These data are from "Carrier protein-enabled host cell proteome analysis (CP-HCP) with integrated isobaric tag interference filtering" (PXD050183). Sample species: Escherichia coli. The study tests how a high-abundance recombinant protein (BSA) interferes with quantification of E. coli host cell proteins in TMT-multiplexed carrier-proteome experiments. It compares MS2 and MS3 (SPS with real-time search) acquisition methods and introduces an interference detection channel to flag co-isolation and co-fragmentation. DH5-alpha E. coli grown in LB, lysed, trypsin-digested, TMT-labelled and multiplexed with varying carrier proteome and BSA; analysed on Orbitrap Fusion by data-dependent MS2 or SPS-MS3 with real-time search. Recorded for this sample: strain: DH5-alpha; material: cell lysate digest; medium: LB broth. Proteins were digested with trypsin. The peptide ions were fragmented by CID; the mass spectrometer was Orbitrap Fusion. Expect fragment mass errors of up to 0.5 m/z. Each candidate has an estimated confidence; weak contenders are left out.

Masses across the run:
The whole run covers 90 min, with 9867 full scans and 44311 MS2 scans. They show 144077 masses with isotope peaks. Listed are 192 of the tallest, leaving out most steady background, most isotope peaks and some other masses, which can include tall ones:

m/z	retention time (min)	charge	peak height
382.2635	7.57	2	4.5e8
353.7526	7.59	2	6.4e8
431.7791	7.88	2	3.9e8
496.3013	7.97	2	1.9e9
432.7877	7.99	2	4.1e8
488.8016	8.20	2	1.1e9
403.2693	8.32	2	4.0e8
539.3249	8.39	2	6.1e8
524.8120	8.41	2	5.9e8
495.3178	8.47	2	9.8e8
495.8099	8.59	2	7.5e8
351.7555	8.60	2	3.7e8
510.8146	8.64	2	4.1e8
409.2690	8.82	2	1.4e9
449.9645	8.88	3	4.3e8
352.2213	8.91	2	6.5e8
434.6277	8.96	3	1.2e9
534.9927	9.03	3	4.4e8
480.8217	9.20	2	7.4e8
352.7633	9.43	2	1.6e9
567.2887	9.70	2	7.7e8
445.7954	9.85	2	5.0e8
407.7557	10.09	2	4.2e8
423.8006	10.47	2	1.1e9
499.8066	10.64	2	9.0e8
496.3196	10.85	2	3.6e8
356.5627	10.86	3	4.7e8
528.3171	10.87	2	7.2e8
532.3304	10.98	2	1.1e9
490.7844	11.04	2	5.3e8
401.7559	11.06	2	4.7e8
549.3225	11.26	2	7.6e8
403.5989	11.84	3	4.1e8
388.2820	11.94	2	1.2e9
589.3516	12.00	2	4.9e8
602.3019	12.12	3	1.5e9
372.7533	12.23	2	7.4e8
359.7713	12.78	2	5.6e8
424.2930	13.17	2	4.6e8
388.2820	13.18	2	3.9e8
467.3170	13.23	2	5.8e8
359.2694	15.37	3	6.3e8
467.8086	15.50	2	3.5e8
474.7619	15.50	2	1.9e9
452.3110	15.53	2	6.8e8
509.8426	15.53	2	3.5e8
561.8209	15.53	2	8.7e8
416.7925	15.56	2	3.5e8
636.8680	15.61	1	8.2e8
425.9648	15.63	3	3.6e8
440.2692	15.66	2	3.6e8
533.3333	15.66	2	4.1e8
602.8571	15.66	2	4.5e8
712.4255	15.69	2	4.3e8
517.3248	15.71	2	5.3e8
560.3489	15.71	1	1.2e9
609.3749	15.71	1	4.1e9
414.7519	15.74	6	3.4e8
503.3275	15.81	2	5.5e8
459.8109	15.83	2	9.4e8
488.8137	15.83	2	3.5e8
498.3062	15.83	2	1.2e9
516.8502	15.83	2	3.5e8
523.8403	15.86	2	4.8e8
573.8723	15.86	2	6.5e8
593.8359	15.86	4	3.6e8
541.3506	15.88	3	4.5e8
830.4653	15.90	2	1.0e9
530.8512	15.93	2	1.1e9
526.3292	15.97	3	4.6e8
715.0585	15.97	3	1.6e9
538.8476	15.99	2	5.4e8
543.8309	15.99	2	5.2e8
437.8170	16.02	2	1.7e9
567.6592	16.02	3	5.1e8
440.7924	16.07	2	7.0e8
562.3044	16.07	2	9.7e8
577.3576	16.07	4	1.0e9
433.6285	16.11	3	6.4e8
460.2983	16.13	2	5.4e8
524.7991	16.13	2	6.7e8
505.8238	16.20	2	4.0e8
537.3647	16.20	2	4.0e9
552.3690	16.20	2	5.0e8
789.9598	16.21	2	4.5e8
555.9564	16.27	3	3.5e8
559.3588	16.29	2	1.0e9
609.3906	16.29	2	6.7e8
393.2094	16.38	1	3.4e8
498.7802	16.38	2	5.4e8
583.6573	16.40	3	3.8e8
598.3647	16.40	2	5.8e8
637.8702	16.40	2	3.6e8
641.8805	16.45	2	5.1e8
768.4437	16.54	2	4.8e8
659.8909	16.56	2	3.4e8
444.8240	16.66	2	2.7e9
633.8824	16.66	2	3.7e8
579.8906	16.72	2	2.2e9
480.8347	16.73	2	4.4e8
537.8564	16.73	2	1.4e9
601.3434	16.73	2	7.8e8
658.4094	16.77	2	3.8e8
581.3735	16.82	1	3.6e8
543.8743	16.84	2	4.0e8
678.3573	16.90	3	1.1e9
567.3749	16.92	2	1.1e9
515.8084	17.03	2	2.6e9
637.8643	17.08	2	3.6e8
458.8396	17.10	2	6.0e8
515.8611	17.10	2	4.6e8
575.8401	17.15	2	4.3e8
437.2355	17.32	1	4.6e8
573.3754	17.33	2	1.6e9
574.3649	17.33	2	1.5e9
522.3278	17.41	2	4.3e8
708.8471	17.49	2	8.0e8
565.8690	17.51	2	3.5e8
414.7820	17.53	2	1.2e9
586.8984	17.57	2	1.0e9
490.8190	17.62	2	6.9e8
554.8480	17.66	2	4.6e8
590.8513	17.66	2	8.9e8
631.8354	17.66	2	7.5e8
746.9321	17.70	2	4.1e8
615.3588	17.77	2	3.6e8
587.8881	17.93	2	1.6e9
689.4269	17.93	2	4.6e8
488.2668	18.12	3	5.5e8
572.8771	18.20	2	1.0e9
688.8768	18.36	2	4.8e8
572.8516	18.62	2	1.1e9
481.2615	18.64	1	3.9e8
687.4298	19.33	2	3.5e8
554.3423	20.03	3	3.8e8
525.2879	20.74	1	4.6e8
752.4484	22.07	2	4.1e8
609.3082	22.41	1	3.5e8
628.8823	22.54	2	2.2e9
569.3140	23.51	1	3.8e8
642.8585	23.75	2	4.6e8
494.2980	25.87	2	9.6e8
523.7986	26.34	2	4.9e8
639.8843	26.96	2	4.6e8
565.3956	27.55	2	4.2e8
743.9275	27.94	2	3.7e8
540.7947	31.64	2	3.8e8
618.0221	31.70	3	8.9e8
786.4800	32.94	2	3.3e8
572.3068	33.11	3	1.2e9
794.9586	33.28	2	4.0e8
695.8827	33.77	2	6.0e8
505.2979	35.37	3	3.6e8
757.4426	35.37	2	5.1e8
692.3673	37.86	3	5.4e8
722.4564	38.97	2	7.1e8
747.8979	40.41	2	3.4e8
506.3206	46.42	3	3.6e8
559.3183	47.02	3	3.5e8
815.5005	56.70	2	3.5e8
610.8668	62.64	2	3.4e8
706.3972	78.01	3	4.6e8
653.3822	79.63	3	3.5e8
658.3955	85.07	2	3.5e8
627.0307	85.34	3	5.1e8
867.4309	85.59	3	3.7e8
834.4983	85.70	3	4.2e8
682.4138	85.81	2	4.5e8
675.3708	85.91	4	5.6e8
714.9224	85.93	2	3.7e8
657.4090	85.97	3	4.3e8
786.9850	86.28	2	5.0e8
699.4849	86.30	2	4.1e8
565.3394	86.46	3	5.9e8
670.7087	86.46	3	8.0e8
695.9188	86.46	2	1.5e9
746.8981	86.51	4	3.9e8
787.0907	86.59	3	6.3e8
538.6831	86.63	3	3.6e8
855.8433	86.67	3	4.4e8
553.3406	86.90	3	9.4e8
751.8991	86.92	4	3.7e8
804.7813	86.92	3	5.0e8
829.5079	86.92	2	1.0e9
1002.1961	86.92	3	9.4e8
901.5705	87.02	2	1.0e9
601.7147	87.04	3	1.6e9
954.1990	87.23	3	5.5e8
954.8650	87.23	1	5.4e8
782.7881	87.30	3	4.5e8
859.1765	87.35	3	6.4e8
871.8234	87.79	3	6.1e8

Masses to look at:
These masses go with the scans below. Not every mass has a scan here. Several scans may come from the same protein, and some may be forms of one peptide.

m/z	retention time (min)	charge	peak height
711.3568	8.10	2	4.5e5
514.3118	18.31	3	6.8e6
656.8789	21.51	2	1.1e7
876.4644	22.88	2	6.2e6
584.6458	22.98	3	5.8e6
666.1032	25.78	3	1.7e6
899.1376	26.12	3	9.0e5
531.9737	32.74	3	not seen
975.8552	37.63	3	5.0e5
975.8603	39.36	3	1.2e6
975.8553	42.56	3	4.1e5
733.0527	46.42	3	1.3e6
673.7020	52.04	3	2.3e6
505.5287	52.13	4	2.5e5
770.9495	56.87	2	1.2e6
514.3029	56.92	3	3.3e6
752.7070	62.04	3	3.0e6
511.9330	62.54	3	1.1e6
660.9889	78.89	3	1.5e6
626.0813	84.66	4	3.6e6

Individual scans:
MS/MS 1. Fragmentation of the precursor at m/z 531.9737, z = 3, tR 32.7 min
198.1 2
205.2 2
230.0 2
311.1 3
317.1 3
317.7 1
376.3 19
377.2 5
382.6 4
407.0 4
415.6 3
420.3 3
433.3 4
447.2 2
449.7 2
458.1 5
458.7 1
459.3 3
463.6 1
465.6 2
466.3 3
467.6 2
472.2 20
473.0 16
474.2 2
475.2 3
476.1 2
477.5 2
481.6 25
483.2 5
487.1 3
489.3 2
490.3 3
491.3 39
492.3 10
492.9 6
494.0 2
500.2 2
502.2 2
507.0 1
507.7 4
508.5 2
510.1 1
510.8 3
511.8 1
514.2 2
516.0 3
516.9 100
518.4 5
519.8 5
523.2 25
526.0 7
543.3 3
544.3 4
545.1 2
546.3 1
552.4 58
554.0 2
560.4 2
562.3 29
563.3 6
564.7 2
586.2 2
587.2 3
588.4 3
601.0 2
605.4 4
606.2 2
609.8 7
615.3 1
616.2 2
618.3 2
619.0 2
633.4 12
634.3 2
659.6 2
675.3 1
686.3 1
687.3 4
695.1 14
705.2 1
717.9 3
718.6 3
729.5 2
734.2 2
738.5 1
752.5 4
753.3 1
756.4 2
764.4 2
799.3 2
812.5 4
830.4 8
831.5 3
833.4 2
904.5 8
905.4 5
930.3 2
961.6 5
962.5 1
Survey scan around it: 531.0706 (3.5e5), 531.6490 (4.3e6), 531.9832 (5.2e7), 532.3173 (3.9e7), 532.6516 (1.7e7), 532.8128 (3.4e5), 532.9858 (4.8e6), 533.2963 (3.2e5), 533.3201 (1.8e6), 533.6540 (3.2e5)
Best candidate: [+229.1629]-LSGELTMAADK[+229.1629], 99%
Source protein: NAD-dependent dihydropyrimidine dehydrogenase subunit PreT (preT, P76440)
Explained peaks:
516.9 → b8++
552.4 → b9++
491.3 → y2
562.3 → y3
481.6 → b7++
472.2 → b7-H2O++
376.3 → y1
633.4 → y4
492.3 → y2 isotope
830.4 → b6
609.8 → b10++
563.3 → y3 isotope
377.2 → y1 isotope
812.5 → b6-H2O
433.3 → y6++
459.3 → a3
831.5 → b6 isotope
729.5 → b5
634.3 → y4 isotope

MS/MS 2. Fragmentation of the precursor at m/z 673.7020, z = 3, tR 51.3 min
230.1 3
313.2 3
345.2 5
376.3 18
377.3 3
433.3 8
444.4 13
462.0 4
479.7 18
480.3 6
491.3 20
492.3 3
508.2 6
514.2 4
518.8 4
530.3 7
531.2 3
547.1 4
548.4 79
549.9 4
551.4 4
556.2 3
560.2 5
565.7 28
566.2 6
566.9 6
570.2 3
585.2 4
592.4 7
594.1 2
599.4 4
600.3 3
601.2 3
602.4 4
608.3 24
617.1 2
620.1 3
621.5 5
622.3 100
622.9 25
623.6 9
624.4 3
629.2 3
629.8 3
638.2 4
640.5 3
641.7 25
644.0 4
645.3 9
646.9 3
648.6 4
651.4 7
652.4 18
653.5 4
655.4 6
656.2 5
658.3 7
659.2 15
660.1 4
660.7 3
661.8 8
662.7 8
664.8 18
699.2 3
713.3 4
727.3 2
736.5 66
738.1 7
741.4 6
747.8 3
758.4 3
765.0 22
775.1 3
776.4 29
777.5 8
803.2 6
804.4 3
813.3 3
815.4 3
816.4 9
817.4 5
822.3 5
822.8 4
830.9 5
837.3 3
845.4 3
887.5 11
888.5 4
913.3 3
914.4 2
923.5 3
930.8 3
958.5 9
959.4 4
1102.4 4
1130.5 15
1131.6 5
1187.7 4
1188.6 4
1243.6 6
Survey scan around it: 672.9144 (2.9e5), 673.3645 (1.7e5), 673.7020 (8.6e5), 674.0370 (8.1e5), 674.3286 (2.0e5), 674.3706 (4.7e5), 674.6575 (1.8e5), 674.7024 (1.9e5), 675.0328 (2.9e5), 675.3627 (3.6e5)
Best candidate: [+229.1629]-DPQVFAAGDIVEGDK[+229.1629], 99%
Source protein: NAD-dependent dihydropyrimidine dehydrogenase subunit PreT (preT, P76440)
Explained peaks:
622.3 → b10++
548.4 → y3
736.5 → b12++
776.4 → y5
565.7 → b9++
765.0 → b13++
491.3 → y2
479.7 → b7++
376.3 → y1
652.4 → b4-NH3
1130.5 → b9
444.4 → b6++
887.5 → b6
816.4 → b5
958.5 → b7
777.5 → y5 isotope
1243.6 → b10
817.4 → b5 isotope
345.2 → b1
1131.6 → b9 isotope
653.5 → b4-NH3 isotope
602.4 → y10++
888.5 → b6 isotope
959.4 → b7 isotope
758.4 → y5-H2O
492.3 → y2 isotope
377.3 → y1 isotope

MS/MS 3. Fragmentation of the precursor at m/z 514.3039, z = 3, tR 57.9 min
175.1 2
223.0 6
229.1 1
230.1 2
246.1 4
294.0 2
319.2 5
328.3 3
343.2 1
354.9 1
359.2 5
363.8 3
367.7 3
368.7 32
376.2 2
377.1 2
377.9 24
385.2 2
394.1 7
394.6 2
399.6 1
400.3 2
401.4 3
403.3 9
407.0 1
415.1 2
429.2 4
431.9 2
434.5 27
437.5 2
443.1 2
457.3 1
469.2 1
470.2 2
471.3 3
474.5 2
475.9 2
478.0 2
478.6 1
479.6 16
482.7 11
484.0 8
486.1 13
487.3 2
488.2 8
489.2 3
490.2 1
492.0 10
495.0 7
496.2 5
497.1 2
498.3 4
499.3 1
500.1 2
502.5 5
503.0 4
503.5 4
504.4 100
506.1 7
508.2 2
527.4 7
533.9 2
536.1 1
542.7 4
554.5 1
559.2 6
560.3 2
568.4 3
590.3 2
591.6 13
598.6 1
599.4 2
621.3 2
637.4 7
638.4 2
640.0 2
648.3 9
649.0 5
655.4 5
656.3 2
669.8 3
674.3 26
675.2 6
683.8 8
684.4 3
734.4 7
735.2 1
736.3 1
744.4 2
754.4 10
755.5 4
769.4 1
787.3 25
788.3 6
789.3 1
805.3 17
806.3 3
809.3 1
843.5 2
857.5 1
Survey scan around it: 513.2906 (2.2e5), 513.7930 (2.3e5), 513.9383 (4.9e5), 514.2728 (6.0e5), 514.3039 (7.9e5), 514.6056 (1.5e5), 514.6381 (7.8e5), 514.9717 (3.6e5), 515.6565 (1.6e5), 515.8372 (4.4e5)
Best candidate: [+229.1629]-LPQSVLDAEIAR, 99%
Source protein: NAD-dependent dihydropyrimidine dehydrogenase subunit PreT (preT, P76440)
Explained peaks:
434.5 → b6++
674.3 → y6
787.3 → y7
377.9 → b5++
591.6 → b9++
482.7 → b7-H2O++
754.4 → b5
492.0 → b7++
648.3 → b10++
488.2 → y4
683.8 → b11++
637.4 → b4-H2O
559.2 → y5
675.2 → y6 isotope
788.3 → y7 isotope
359.2 → y3
655.4 → b4
246.1 → y2
755.5 → b5 isotope
489.2 → y4 isotope
568.4 → b3
175.1 → y1
470.2 → y4-H2O
560.3 → y5 isotope
638.4 → b4-H2O isotope

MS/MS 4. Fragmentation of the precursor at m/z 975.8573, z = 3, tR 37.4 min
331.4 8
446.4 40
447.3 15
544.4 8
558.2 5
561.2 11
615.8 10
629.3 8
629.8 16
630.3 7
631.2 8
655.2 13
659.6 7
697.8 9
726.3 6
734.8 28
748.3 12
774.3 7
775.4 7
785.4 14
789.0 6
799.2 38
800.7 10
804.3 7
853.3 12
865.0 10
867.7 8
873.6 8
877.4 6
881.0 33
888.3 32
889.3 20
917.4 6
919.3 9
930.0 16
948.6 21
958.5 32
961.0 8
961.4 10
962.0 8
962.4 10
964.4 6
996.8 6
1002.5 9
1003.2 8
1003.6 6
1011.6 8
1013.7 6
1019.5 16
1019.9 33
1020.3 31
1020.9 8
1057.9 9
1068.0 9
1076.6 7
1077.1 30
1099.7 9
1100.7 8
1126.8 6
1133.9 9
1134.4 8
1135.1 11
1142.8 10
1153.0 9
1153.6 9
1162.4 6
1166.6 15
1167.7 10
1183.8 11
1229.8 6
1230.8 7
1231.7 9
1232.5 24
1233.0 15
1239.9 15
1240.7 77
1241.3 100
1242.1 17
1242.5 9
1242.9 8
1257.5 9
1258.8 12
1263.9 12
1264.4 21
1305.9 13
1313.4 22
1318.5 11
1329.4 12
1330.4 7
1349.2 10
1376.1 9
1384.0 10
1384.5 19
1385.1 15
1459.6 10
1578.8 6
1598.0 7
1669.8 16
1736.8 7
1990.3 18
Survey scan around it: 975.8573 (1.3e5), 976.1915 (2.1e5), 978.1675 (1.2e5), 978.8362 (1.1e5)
Best candidate: [+229.1629]-AVGESVQK[+229.1629]PLEYYDNNVN[+0.9840]GTLR, 95%
Source protein: UDP-glucose 4-epimerase (galE, P09147)
Explained peaks:
1240.7 → b18++
446.4 → y4
799.2 → b11++
881.0 → b12++
1019.9 → b14++
888.3 → y8
734.8 → b10++
1313.4 → y21++
889.3 → y8 isotope
629.8 → b8++
447.3 → y4 isotope
1166.6 → y10
655.2 → b5-H2O
1329.4 → y11
1263.9 → y20++
561.2 → y5
1167.7 → y10 isotope
1133.9 → b16++
1376.1 → b21++
1231.7 → b18-H2O++
1330.4 → y11 isotope
1076.6 → b15++
774.3 → y7
1229.8 → a8
1013.7 → y15++

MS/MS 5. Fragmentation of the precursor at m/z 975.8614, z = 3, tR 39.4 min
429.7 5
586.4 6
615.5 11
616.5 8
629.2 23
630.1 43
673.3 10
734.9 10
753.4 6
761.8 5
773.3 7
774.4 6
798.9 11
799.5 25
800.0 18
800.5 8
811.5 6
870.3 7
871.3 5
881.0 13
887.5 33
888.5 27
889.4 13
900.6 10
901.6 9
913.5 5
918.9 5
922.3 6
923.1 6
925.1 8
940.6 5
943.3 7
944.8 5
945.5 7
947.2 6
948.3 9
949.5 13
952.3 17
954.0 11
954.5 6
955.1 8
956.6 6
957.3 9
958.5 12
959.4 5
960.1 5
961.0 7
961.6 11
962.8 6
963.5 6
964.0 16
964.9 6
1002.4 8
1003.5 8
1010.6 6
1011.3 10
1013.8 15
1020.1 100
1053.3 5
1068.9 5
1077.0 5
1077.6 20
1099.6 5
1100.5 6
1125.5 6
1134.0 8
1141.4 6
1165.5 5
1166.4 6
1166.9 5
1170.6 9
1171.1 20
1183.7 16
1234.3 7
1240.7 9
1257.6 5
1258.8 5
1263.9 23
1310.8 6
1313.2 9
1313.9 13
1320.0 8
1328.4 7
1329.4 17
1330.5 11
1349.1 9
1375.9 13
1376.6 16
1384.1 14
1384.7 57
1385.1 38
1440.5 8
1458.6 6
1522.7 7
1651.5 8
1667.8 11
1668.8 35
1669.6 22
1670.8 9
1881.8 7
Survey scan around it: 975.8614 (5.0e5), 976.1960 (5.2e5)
Best candidate: [+229.1629]-AVGESVQ[+0.9840]K[+229.1629]PLEYYDNNVNGTLR, 20%; else [+229.1629]-AVGESVQK[+229.1629]PLEYYDN[+0.9840]NVNGTLR, 15%; else [+229.1629]-AVGESVQK[+229.1629]PLEYYDNNVN[+0.9840]GTLR, 5%
These differ only in where the modification sits.
Source protein: UDP-glucose 4-epimerase (galE, P09147), if the peptide is right
Explained peaks for the leading candidate:
1020.1 → b14++
630.1 → b8++
887.5 → y8
799.5 → b11++
1263.9 → y20++
1171.1 → y18++
1183.7 → b17++
1376.6 → b21++
881.0 → b12++
1667.8 → y14
673.3 → b5
1011.3 → b14-H2O++
734.9 → b10++
1313.2 → y21++
1240.7 → b18++ or b8-H2O
1134.0 → b16++
1002.4 → y9
1320.0 → b20++
1328.4 → y11
773.3 → y7
586.4 → b4
1165.5 → y10
1077.0 → b15++

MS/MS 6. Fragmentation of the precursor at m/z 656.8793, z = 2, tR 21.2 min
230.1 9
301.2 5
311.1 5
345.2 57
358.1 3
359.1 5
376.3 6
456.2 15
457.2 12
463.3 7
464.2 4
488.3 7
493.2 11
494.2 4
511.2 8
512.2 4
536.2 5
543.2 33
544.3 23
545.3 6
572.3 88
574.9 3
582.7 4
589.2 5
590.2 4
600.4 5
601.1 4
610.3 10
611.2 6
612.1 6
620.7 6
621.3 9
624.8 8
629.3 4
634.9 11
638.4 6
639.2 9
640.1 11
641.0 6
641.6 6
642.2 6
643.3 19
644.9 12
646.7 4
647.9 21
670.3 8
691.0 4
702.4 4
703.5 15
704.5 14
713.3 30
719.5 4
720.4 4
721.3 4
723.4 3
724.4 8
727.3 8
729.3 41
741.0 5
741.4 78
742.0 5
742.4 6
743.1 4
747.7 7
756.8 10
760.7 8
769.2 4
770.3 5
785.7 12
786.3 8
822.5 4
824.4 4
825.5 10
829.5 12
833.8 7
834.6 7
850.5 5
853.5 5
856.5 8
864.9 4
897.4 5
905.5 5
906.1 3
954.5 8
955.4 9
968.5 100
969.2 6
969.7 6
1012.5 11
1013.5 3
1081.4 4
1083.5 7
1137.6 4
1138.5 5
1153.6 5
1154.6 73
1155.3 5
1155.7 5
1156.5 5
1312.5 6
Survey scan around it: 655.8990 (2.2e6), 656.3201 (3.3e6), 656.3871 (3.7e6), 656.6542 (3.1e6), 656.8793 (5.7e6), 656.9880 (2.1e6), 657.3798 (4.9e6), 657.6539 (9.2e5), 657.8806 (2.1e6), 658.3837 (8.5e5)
Best candidate: [+229.1629]-AGVDAPIDIGR, 99%
Source protein: NAD-dependent dihydropyrimidine dehydrogenase subunit PreT (preT, P76440)
Explained peaks:
968.5 → b8
572.3 → b4
741.4 → y7
345.2 → y3
647.9 → precursor-H2O++
643.3 → b5
457.2 → b3
1012.5 → y10
825.5 → a7
955.4 → y9
724.4 → y7-NH3
856.5 → y8
670.3 → y6
301.2 → b1
853.5 → b7
1138.5 → b10
1013.5 → y10 isotope

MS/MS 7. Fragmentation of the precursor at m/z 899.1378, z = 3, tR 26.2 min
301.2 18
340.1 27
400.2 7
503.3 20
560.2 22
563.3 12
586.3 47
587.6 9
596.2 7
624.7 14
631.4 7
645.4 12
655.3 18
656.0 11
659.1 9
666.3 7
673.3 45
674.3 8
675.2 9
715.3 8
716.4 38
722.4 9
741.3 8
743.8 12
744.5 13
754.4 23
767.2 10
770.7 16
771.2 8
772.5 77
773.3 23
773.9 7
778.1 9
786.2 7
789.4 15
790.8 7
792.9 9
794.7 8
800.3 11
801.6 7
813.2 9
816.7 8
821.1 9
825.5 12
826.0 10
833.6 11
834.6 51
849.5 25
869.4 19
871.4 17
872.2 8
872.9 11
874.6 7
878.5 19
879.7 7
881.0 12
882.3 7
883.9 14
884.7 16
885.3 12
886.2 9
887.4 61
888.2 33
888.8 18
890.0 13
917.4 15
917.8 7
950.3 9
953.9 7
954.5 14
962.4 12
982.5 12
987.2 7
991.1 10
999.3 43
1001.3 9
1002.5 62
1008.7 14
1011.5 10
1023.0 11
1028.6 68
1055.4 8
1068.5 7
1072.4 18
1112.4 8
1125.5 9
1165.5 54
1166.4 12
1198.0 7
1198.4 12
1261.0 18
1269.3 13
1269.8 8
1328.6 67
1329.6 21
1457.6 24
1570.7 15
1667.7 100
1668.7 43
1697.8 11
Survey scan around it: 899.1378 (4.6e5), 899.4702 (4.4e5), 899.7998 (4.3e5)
Best candidate: AVGESVQK[+229.1629]PLEYYDNNVNGTLR, 98%
Source protein: UDP-glucose 4-epimerase (galE, P09147)
Explained peaks:
1667.7 → y14
1028.6 → b8
1328.6 → y11
1002.5 → y9
887.4 → y8
1165.5 → y10
834.6 → y14++
1668.7 → y14 isotope
1457.6 → y12
560.2 → y5
1329.6 → y11 isotope
869.4 → y8-H2O
1261.0 → b21++
1570.7 → y13
1166.4 → y10 isotope
563.3 → b9++
656.0 → y11-H2O++
1011.5 → b8-NH3
1125.5 → b18++ or b9

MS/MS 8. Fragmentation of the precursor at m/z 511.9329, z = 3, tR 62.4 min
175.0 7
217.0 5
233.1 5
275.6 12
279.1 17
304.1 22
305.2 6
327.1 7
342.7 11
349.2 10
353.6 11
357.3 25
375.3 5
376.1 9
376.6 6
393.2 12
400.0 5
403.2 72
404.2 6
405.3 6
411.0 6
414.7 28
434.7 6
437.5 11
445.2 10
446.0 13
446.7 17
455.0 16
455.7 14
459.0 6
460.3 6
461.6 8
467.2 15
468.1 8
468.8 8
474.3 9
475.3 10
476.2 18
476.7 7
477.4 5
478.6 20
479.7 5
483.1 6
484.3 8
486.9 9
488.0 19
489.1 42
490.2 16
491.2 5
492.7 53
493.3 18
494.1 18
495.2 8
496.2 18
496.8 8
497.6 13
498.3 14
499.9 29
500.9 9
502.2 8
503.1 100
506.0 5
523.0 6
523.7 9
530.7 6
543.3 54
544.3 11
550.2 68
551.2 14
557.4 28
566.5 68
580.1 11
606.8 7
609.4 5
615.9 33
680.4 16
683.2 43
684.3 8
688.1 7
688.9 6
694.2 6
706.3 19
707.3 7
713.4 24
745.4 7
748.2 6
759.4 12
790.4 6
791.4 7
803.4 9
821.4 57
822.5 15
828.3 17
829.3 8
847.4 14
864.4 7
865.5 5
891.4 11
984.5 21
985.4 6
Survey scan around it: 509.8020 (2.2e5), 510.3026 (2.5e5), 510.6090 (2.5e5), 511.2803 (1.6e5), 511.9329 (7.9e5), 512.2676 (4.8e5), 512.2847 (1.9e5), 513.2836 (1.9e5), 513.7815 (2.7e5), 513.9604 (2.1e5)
Best candidate: [+229.1629]-EALYDYFVER, 99%
Source protein: D-aminoacyl-tRNA deacylase (dtd, P0A6M6)
Explained peaks:
403.2 → y3
566.5 → b7++
550.2 → y4
821.4 → b5
543.3 → b3
492.7 → b6++
615.9 → b8++
557.4 → b7-H2O++
414.7 → y6++
357.3 → y5++
713.4 → y5
304.1 → y2
984.5 → b6
706.3 → b4
496.2 → y7++
828.3 → y6
680.4 → b9++
822.5 → b5 isotope
551.2 → y4 isotope
275.6 → y4++
544.3 → b3 isotope
803.4 → b5-H2O
829.3 → y6 isotope
606.8 → b8-H2O++
707.3 → b4 isotope
985.4 → b6 isotope
404.2 → y3 isotope

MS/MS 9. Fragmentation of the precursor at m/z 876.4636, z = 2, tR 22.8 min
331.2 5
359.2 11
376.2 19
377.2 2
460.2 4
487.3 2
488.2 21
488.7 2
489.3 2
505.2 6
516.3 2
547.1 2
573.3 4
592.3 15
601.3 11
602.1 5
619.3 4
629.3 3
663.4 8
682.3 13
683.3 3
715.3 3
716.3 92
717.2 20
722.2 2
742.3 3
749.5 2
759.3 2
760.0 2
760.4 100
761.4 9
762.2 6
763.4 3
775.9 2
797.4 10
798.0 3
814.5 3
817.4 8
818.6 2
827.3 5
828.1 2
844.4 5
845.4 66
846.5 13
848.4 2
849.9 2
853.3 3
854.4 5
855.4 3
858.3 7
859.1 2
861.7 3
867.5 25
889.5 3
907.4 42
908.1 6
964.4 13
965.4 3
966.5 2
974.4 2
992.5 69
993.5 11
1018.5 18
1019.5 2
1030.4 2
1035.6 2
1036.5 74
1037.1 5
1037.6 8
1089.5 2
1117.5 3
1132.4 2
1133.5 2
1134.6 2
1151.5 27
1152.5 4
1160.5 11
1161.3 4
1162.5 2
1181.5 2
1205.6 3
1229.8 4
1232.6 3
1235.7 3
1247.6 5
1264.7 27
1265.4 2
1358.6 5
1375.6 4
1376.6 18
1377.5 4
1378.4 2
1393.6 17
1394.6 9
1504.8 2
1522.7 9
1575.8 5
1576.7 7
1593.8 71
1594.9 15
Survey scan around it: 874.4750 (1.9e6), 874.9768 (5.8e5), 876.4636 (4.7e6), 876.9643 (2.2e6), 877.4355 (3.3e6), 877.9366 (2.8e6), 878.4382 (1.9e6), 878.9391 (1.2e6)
Best candidate: [+229.1629]-EELDEFPASEK[+229.1629], 99%
Source protein: NAD-dependent dihydropyrimidine dehydrogenase subunit PreT (preT, P76440)
Explained peaks:
760.4 → y5
716.3 → b4
1036.5 → y7
992.5 → b6
845.4 → b5
907.4 → y6
1264.7 → y9
1151.5 → y8
867.5 → precursor-H2O++
488.2 → b2
717.2 → b4 isotope
376.2 → y1
1376.6 → b10
1018.5 → y7-H2O
1393.6 → y10
592.3 → y3
964.4 → a6
846.5 → b5 isotope
601.3 → b3
359.2 → b1
993.5 → b6 isotope
1160.5 → b8
761.4 → y5 isotope
1394.6 → y10 isotope
663.4 → y4
817.4 → a5
505.2 → y2
827.3 → b5-H2O
331.2 → a1
1358.6 → b10-H2O
602.1 → b3 isotope
1377.5 → b10 isotope
1152.5 → y8 isotope
460.2 → a2
1375.6 → y10-H2O
573.3 → a3
1161.3 → b8 isotope
742.3 → y5-H2O
889.5 → y6-H2O
1133.5 → y8-H2O
1089.5 → b7
377.2 → y1 isotope
487.3 → y2-H2O

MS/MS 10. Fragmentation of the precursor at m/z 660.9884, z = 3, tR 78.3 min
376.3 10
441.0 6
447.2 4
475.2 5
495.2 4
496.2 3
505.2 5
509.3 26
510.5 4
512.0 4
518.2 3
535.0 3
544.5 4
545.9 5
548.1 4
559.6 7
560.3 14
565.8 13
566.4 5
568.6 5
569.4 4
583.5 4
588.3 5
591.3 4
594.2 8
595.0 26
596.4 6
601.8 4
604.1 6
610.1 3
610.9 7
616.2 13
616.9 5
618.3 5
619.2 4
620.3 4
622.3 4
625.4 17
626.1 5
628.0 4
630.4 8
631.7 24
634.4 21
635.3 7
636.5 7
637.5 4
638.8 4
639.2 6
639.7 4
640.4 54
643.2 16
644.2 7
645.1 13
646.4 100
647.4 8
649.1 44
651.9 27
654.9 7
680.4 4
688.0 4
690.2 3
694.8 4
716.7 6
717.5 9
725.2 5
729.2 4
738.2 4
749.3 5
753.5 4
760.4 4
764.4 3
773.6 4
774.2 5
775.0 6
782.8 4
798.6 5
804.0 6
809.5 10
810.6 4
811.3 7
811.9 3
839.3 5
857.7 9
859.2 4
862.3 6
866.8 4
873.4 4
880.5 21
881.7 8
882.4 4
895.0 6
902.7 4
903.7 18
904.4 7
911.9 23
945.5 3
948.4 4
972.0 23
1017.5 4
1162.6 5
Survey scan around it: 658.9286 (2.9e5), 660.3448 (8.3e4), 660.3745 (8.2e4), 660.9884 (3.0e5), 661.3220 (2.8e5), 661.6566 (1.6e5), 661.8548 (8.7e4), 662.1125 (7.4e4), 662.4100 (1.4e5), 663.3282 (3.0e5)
Best candidate: unidentified

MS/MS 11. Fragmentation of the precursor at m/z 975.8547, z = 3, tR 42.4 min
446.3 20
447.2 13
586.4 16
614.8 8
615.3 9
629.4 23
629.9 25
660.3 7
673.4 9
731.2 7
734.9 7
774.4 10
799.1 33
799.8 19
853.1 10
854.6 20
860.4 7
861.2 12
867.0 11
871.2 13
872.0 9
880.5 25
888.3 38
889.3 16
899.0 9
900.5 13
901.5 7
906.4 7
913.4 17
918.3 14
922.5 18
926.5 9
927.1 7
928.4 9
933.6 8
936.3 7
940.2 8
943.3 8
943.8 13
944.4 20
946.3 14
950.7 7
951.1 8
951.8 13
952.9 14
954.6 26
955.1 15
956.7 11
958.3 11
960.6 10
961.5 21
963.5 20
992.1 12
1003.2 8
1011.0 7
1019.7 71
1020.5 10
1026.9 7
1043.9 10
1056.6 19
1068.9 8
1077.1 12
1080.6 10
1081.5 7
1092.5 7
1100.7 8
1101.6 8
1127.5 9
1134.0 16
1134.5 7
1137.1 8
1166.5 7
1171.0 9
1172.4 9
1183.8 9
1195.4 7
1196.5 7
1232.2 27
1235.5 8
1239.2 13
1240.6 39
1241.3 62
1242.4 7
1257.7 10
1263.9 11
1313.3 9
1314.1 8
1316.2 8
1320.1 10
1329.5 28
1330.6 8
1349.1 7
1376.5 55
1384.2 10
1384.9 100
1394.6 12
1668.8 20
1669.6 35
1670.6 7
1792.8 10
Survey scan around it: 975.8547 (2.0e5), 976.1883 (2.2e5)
Same precursor as scan 4, but 5 min later. The peaks in common include that scan's b21++, y4, y7, y8, y10, y11, y20++ and y21++.
Best candidate: [+229.1629]-AVGESVQK[+229.1629]PLEYYDNNVN[+0.9840]GTLR, 95%
Source protein: UDP-glucose 4-epimerase (galE, P09147)
Explained peaks:
1019.7 → b14++
1376.5 → b21++
1240.6 → b18++
888.3 → y8
799.1 → b11++
1329.5 → y11
880.5 → b12++
629.4 → b8++
1668.8 → y14
446.3 → y4
889.3 → y8 isotope
1134.0 → b16++
586.4 → b4
900.5 → b7
1263.9 → y20++
774.4 → y7
1257.7 → b8
1320.1 → b20++
1313.3 → y21++
1171.0 → y18++
1127.5 → y17++
673.4 → b5
1235.5 → y19++
1330.6 → y11 isotope
1003.2 → y9
901.5 → b7 isotope
1166.5 → y10
660.3 → y6

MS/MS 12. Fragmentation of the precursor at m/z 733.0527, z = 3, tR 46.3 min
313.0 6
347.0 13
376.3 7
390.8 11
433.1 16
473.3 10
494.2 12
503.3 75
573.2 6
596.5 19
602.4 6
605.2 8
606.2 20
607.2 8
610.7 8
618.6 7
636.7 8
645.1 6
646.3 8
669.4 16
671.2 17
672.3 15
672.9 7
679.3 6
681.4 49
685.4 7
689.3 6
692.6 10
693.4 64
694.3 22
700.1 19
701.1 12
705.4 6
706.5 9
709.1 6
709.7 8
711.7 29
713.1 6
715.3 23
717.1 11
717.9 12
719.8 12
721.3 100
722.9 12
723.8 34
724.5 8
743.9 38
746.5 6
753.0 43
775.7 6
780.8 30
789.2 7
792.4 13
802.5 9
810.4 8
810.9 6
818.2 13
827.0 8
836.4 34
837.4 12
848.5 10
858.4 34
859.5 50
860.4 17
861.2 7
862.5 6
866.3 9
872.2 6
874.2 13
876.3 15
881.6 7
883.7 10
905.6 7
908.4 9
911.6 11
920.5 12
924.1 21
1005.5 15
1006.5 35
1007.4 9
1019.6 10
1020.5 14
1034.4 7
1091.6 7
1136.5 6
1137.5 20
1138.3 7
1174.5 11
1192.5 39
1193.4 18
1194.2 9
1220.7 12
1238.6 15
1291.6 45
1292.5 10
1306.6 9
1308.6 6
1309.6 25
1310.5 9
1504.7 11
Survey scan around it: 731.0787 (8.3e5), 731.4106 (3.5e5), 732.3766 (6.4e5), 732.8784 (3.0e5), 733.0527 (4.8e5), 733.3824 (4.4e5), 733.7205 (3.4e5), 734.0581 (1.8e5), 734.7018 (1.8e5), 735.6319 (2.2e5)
Best candidate: IPYVESFPTGTPQSPYGK[+229.1629], 99%
Source protein: UDP-glucose 4-epimerase (galE, P09147)
Explained peaks:
503.3 → y7++
693.4 → y4
681.4 → y11++
753.0 → b14++
1192.5 → b11
743.9 → b14-H2O++
836.4 → b7
694.3 → y4 isotope
596.5 → y3
1193.4 → b11 isotope
433.1 → y2
1005.5 → y7
792.4 → b15-H2O++
837.4 → b7 isotope
1174.5 → b11-H2O
911.6 → b17++
1504.7 → b14
390.8 → y5++
473.3 → b4
908.4 → y6
709.7 → b13++
1034.4 → b9
1091.6 → b10
376.3 → y1
689.3 → b6
602.4 → b5
573.2 → y9-H2O++

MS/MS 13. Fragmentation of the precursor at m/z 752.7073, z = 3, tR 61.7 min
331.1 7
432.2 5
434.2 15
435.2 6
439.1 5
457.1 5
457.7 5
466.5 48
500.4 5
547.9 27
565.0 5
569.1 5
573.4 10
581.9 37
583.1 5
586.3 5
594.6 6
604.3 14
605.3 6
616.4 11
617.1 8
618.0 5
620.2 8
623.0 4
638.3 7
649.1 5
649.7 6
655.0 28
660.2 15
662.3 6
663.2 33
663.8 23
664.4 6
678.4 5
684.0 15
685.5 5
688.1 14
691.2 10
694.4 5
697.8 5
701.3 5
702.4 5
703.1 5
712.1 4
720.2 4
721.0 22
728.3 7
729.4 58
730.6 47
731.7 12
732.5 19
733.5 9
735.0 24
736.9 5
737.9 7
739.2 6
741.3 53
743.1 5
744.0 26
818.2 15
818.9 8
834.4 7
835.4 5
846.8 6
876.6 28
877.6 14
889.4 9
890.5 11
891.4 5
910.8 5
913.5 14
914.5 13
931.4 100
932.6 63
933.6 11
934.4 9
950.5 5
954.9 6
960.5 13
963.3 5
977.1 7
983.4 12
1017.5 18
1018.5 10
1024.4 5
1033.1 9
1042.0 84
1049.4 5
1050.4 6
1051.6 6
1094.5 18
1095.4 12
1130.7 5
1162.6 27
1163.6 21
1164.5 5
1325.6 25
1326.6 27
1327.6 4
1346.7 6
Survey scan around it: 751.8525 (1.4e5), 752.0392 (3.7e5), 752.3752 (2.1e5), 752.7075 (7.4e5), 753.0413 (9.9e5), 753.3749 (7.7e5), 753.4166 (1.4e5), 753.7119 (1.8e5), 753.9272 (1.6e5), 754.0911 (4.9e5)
Best candidate: [+229.1629]-DSLAIFGNDYPTEDGTGVR, 99%
Source protein: UDP-glucose 4-epimerase (galE, P09147)
Explained peaks:
931.4 → y9
1042.0 → b18++
932.6 → y9 isotope
729.4 → b5
466.5 → y9++
581.9 → b9++
663.2 → b10++
876.6 → b6
547.9 → y10++
1162.6 → b9
1325.6 → b10
1163.6 → b9 isotope
1094.5 → y10
877.6 → b6 isotope
604.3 → y6
1095.4 → y10 isotope
616.4 → b4
691.2 → y13++
331.1 → y3
834.4 → y8
662.3 → y12++
586.3 → y6-H2O

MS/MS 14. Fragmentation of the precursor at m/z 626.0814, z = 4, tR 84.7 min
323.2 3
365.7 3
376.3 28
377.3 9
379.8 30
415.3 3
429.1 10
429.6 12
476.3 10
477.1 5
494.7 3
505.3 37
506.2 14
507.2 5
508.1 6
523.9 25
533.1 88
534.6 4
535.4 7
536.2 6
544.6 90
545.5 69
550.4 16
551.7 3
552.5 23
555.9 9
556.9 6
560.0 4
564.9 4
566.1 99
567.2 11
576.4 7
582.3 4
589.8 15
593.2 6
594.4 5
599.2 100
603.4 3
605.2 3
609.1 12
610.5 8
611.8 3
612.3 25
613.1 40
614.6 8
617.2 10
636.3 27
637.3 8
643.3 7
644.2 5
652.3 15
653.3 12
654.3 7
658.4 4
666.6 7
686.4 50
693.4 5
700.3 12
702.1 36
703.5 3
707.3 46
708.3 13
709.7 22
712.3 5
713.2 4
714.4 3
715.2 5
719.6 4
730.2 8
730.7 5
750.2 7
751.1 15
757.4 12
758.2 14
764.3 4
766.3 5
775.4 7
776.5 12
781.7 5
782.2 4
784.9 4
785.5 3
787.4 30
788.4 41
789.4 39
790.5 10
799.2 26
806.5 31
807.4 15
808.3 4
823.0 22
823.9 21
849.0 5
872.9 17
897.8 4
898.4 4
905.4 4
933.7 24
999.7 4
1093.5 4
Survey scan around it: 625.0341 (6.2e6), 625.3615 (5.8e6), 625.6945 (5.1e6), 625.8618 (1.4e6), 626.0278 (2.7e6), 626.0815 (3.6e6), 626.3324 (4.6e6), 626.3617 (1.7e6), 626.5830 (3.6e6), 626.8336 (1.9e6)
Best candidate: [+229.1629]-DYIHVMDLADGHVVAMEK[+229.1629], 99%
Source protein: UDP-glucose 4-epimerase (galE, P09147)
Explained peaks:
599.2 → b14+++
566.1 → b13+++
533.1 → b12+++
707.3 → y4
505.3 → y2
702.1 → b10++
806.5 → y5
379.8 → b4++
376.3 → y1
636.3 → y3
799.2 → b12++
933.7 → b15++
552.5 → b7++
823.0 → y13++
872.9 → y14++
550.4 → y8++
807.4 → y5 isotope
758.2 → b4
506.2 → y2 isotope
708.3 → y4 isotope
700.3 → y11++
757.4 → y12++
609.1 → b8++
429.6 → b5++ or y10+++
377.3 → y1 isotope
637.3 → y3 isotope
643.3 → y10++
508.1 → b2
905.4 → y6

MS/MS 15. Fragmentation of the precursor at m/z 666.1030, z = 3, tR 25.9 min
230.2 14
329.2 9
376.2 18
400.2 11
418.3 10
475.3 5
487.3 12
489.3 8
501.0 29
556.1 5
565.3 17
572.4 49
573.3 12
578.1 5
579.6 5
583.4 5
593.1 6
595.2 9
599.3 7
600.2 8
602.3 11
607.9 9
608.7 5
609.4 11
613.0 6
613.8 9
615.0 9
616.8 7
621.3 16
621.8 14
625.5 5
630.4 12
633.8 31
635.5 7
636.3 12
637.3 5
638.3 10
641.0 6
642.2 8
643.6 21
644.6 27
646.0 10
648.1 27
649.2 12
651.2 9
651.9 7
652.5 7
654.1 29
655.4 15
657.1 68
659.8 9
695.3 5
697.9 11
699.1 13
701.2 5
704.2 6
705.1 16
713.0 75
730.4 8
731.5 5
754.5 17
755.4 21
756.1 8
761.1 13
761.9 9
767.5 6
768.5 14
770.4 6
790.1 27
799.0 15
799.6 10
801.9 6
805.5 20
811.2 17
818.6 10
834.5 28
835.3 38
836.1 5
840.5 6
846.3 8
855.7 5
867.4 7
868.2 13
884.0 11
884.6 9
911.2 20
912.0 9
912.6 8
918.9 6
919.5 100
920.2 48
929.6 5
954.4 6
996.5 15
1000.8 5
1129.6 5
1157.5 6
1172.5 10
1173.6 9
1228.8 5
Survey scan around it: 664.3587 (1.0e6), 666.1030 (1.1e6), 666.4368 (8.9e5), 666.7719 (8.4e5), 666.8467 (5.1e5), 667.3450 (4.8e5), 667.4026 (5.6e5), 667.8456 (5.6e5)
Best candidate: [+229.1629]-VASPAIVEAK[+229.1629]PVK[+229.1629], 99%
Source protein: Negative modulator of initiation of replication (seqA, P0AFY8)
Explained peaks:
713.0 → b10++
572.4 → y3
501.0 → y5++
834.5 → y12++
755.4 → y10++
376.2 → y1
811.2 → b12++
565.3 → y6++
996.5 → b8
799.0 → y11++
655.4 → b5
768.5 → b6
487.3 → b3
573.3 → y3 isotope
400.2 → b2
329.2 → b1
615.0 → y7++
912.6 → y4-NH3
867.4 → b7
1228.8 → y7
475.3 → y2
1000.8 → y5
929.6 → y4
1129.6 → y6

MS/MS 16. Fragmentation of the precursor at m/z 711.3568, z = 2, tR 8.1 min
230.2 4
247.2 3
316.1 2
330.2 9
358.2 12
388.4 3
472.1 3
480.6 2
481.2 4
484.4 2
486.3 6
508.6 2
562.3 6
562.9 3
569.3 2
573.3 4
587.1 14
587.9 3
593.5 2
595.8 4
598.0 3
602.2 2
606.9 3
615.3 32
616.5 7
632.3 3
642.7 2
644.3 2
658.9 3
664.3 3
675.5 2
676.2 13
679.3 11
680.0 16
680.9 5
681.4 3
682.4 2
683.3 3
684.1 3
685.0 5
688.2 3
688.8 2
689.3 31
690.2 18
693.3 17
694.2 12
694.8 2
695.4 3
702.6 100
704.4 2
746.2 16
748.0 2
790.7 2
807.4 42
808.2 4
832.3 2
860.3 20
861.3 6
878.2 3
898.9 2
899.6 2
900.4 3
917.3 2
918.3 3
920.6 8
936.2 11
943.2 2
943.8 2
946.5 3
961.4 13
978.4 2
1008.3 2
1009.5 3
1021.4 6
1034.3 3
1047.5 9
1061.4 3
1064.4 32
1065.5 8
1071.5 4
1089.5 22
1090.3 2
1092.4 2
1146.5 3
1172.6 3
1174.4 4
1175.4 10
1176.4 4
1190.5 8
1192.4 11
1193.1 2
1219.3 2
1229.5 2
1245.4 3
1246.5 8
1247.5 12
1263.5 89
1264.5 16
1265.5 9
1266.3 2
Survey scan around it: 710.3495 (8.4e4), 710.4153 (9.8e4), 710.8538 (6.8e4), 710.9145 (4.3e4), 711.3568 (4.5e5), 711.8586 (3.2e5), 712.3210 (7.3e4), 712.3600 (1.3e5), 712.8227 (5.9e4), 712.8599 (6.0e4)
Best candidate: [+229.1629]-QQEMNTQTGR, 99%
Source protein: D-aminoacyl-tRNA deacylase (dtd, P0A6M6)
Explained peaks:
702.6 → precursor-H2O++
807.4 → y7
1064.4 → y9
615.3 → b3
1089.5 → b7
860.3 → b5
746.2 → b4
676.2 → y6
961.4 → b6
1247.5 → b9
358.2 → b1
936.2 → y8
1047.5 → y9-NH3
330.2 → a1
1065.5 → y9 isotope
1190.5 → b8
562.3 → y5
486.3 → b2
861.3 → b5 isotope
1071.5 → b7-H2O
808.2 → y7 isotope
918.3 → y8-H2O
1229.5 → b9-H2O

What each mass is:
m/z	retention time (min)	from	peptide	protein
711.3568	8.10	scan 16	[+229.1629]-QQEMNTQTGR	dtd
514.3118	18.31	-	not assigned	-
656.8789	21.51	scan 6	[+229.1629]-AGVDAPIDIGR	preT
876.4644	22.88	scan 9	[+229.1629]-EELDEFPASEK[+229.1629]	preT
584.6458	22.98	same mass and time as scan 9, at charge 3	[+229.1629]-EELDEFPASEK[+229.1629]	preT
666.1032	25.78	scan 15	[+229.1629]-VASPAIVEAK[+229.1629]PVK[+229.1629]	seqA
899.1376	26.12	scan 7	AVGESVQK[+229.1629]PLEYYDNNVNGTLR	galE
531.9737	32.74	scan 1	[+229.1629]-LSGELTMAADK[+229.1629]	preT
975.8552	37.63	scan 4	[+229.1629]-AVGESVQK[+229.1629]PLEYYDNNVN[+0.9840]GTLR	galE
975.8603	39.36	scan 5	[+229.1629]-AVGESVQ[+0.9840]K[+229.1629]PLEYYDNNVNGTLR (only a guess)	galE, if the peptide is right
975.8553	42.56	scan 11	[+229.1629]-AVGESVQK[+229.1629]PLEYYDNNVN[+0.9840]GTLR	galE
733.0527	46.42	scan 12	IPYVESFPTGTPQSPYGK[+229.1629]	galE
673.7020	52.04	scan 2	[+229.1629]-DPQVFAAGDIVEGDK[+229.1629]	preT
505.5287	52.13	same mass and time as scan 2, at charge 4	[+229.1629]-DPQVFAAGDIVEGDK[+229.1629]	preT
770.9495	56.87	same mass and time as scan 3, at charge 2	[+229.1629]-LPQSVLDAEIAR	preT
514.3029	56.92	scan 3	[+229.1629]-LPQSVLDAEIAR	preT
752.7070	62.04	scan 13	[+229.1629]-DSLAIFGNDYPTEDGTGVR	galE
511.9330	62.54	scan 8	[+229.1629]-EALYDYFVER	dtd
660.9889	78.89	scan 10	not assigned	-
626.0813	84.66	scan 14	[+229.1629]-DYIHVMDLADGHVVAMEK[+229.1629]	galE

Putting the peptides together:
- Scans 1, 2, 3, 6 and 9: 5 peptides of NAD-dependent dihydropyrimidine dehydrogenase subunit PreT (preT, P76440). These scans cover residues 90-100, 172-183, 286-296, 329-339 and 372-386 of its 412 residues.
- Scans 4, 7, 11, 12, 13 and 14: 4 peptides of UDP-glucose 4-epimerase (galE, P09147). These scans cover residues 85-106, 134-151 and 213-249 of its 338 residues. Scan 5 may belong here too.
- Scans 8 and 16: 2 peptides of D-aminoacyl-tRNA deacylase (dtd, P0A6M6). These scans cover residues 103-112 and 115-124 of its 145 residues.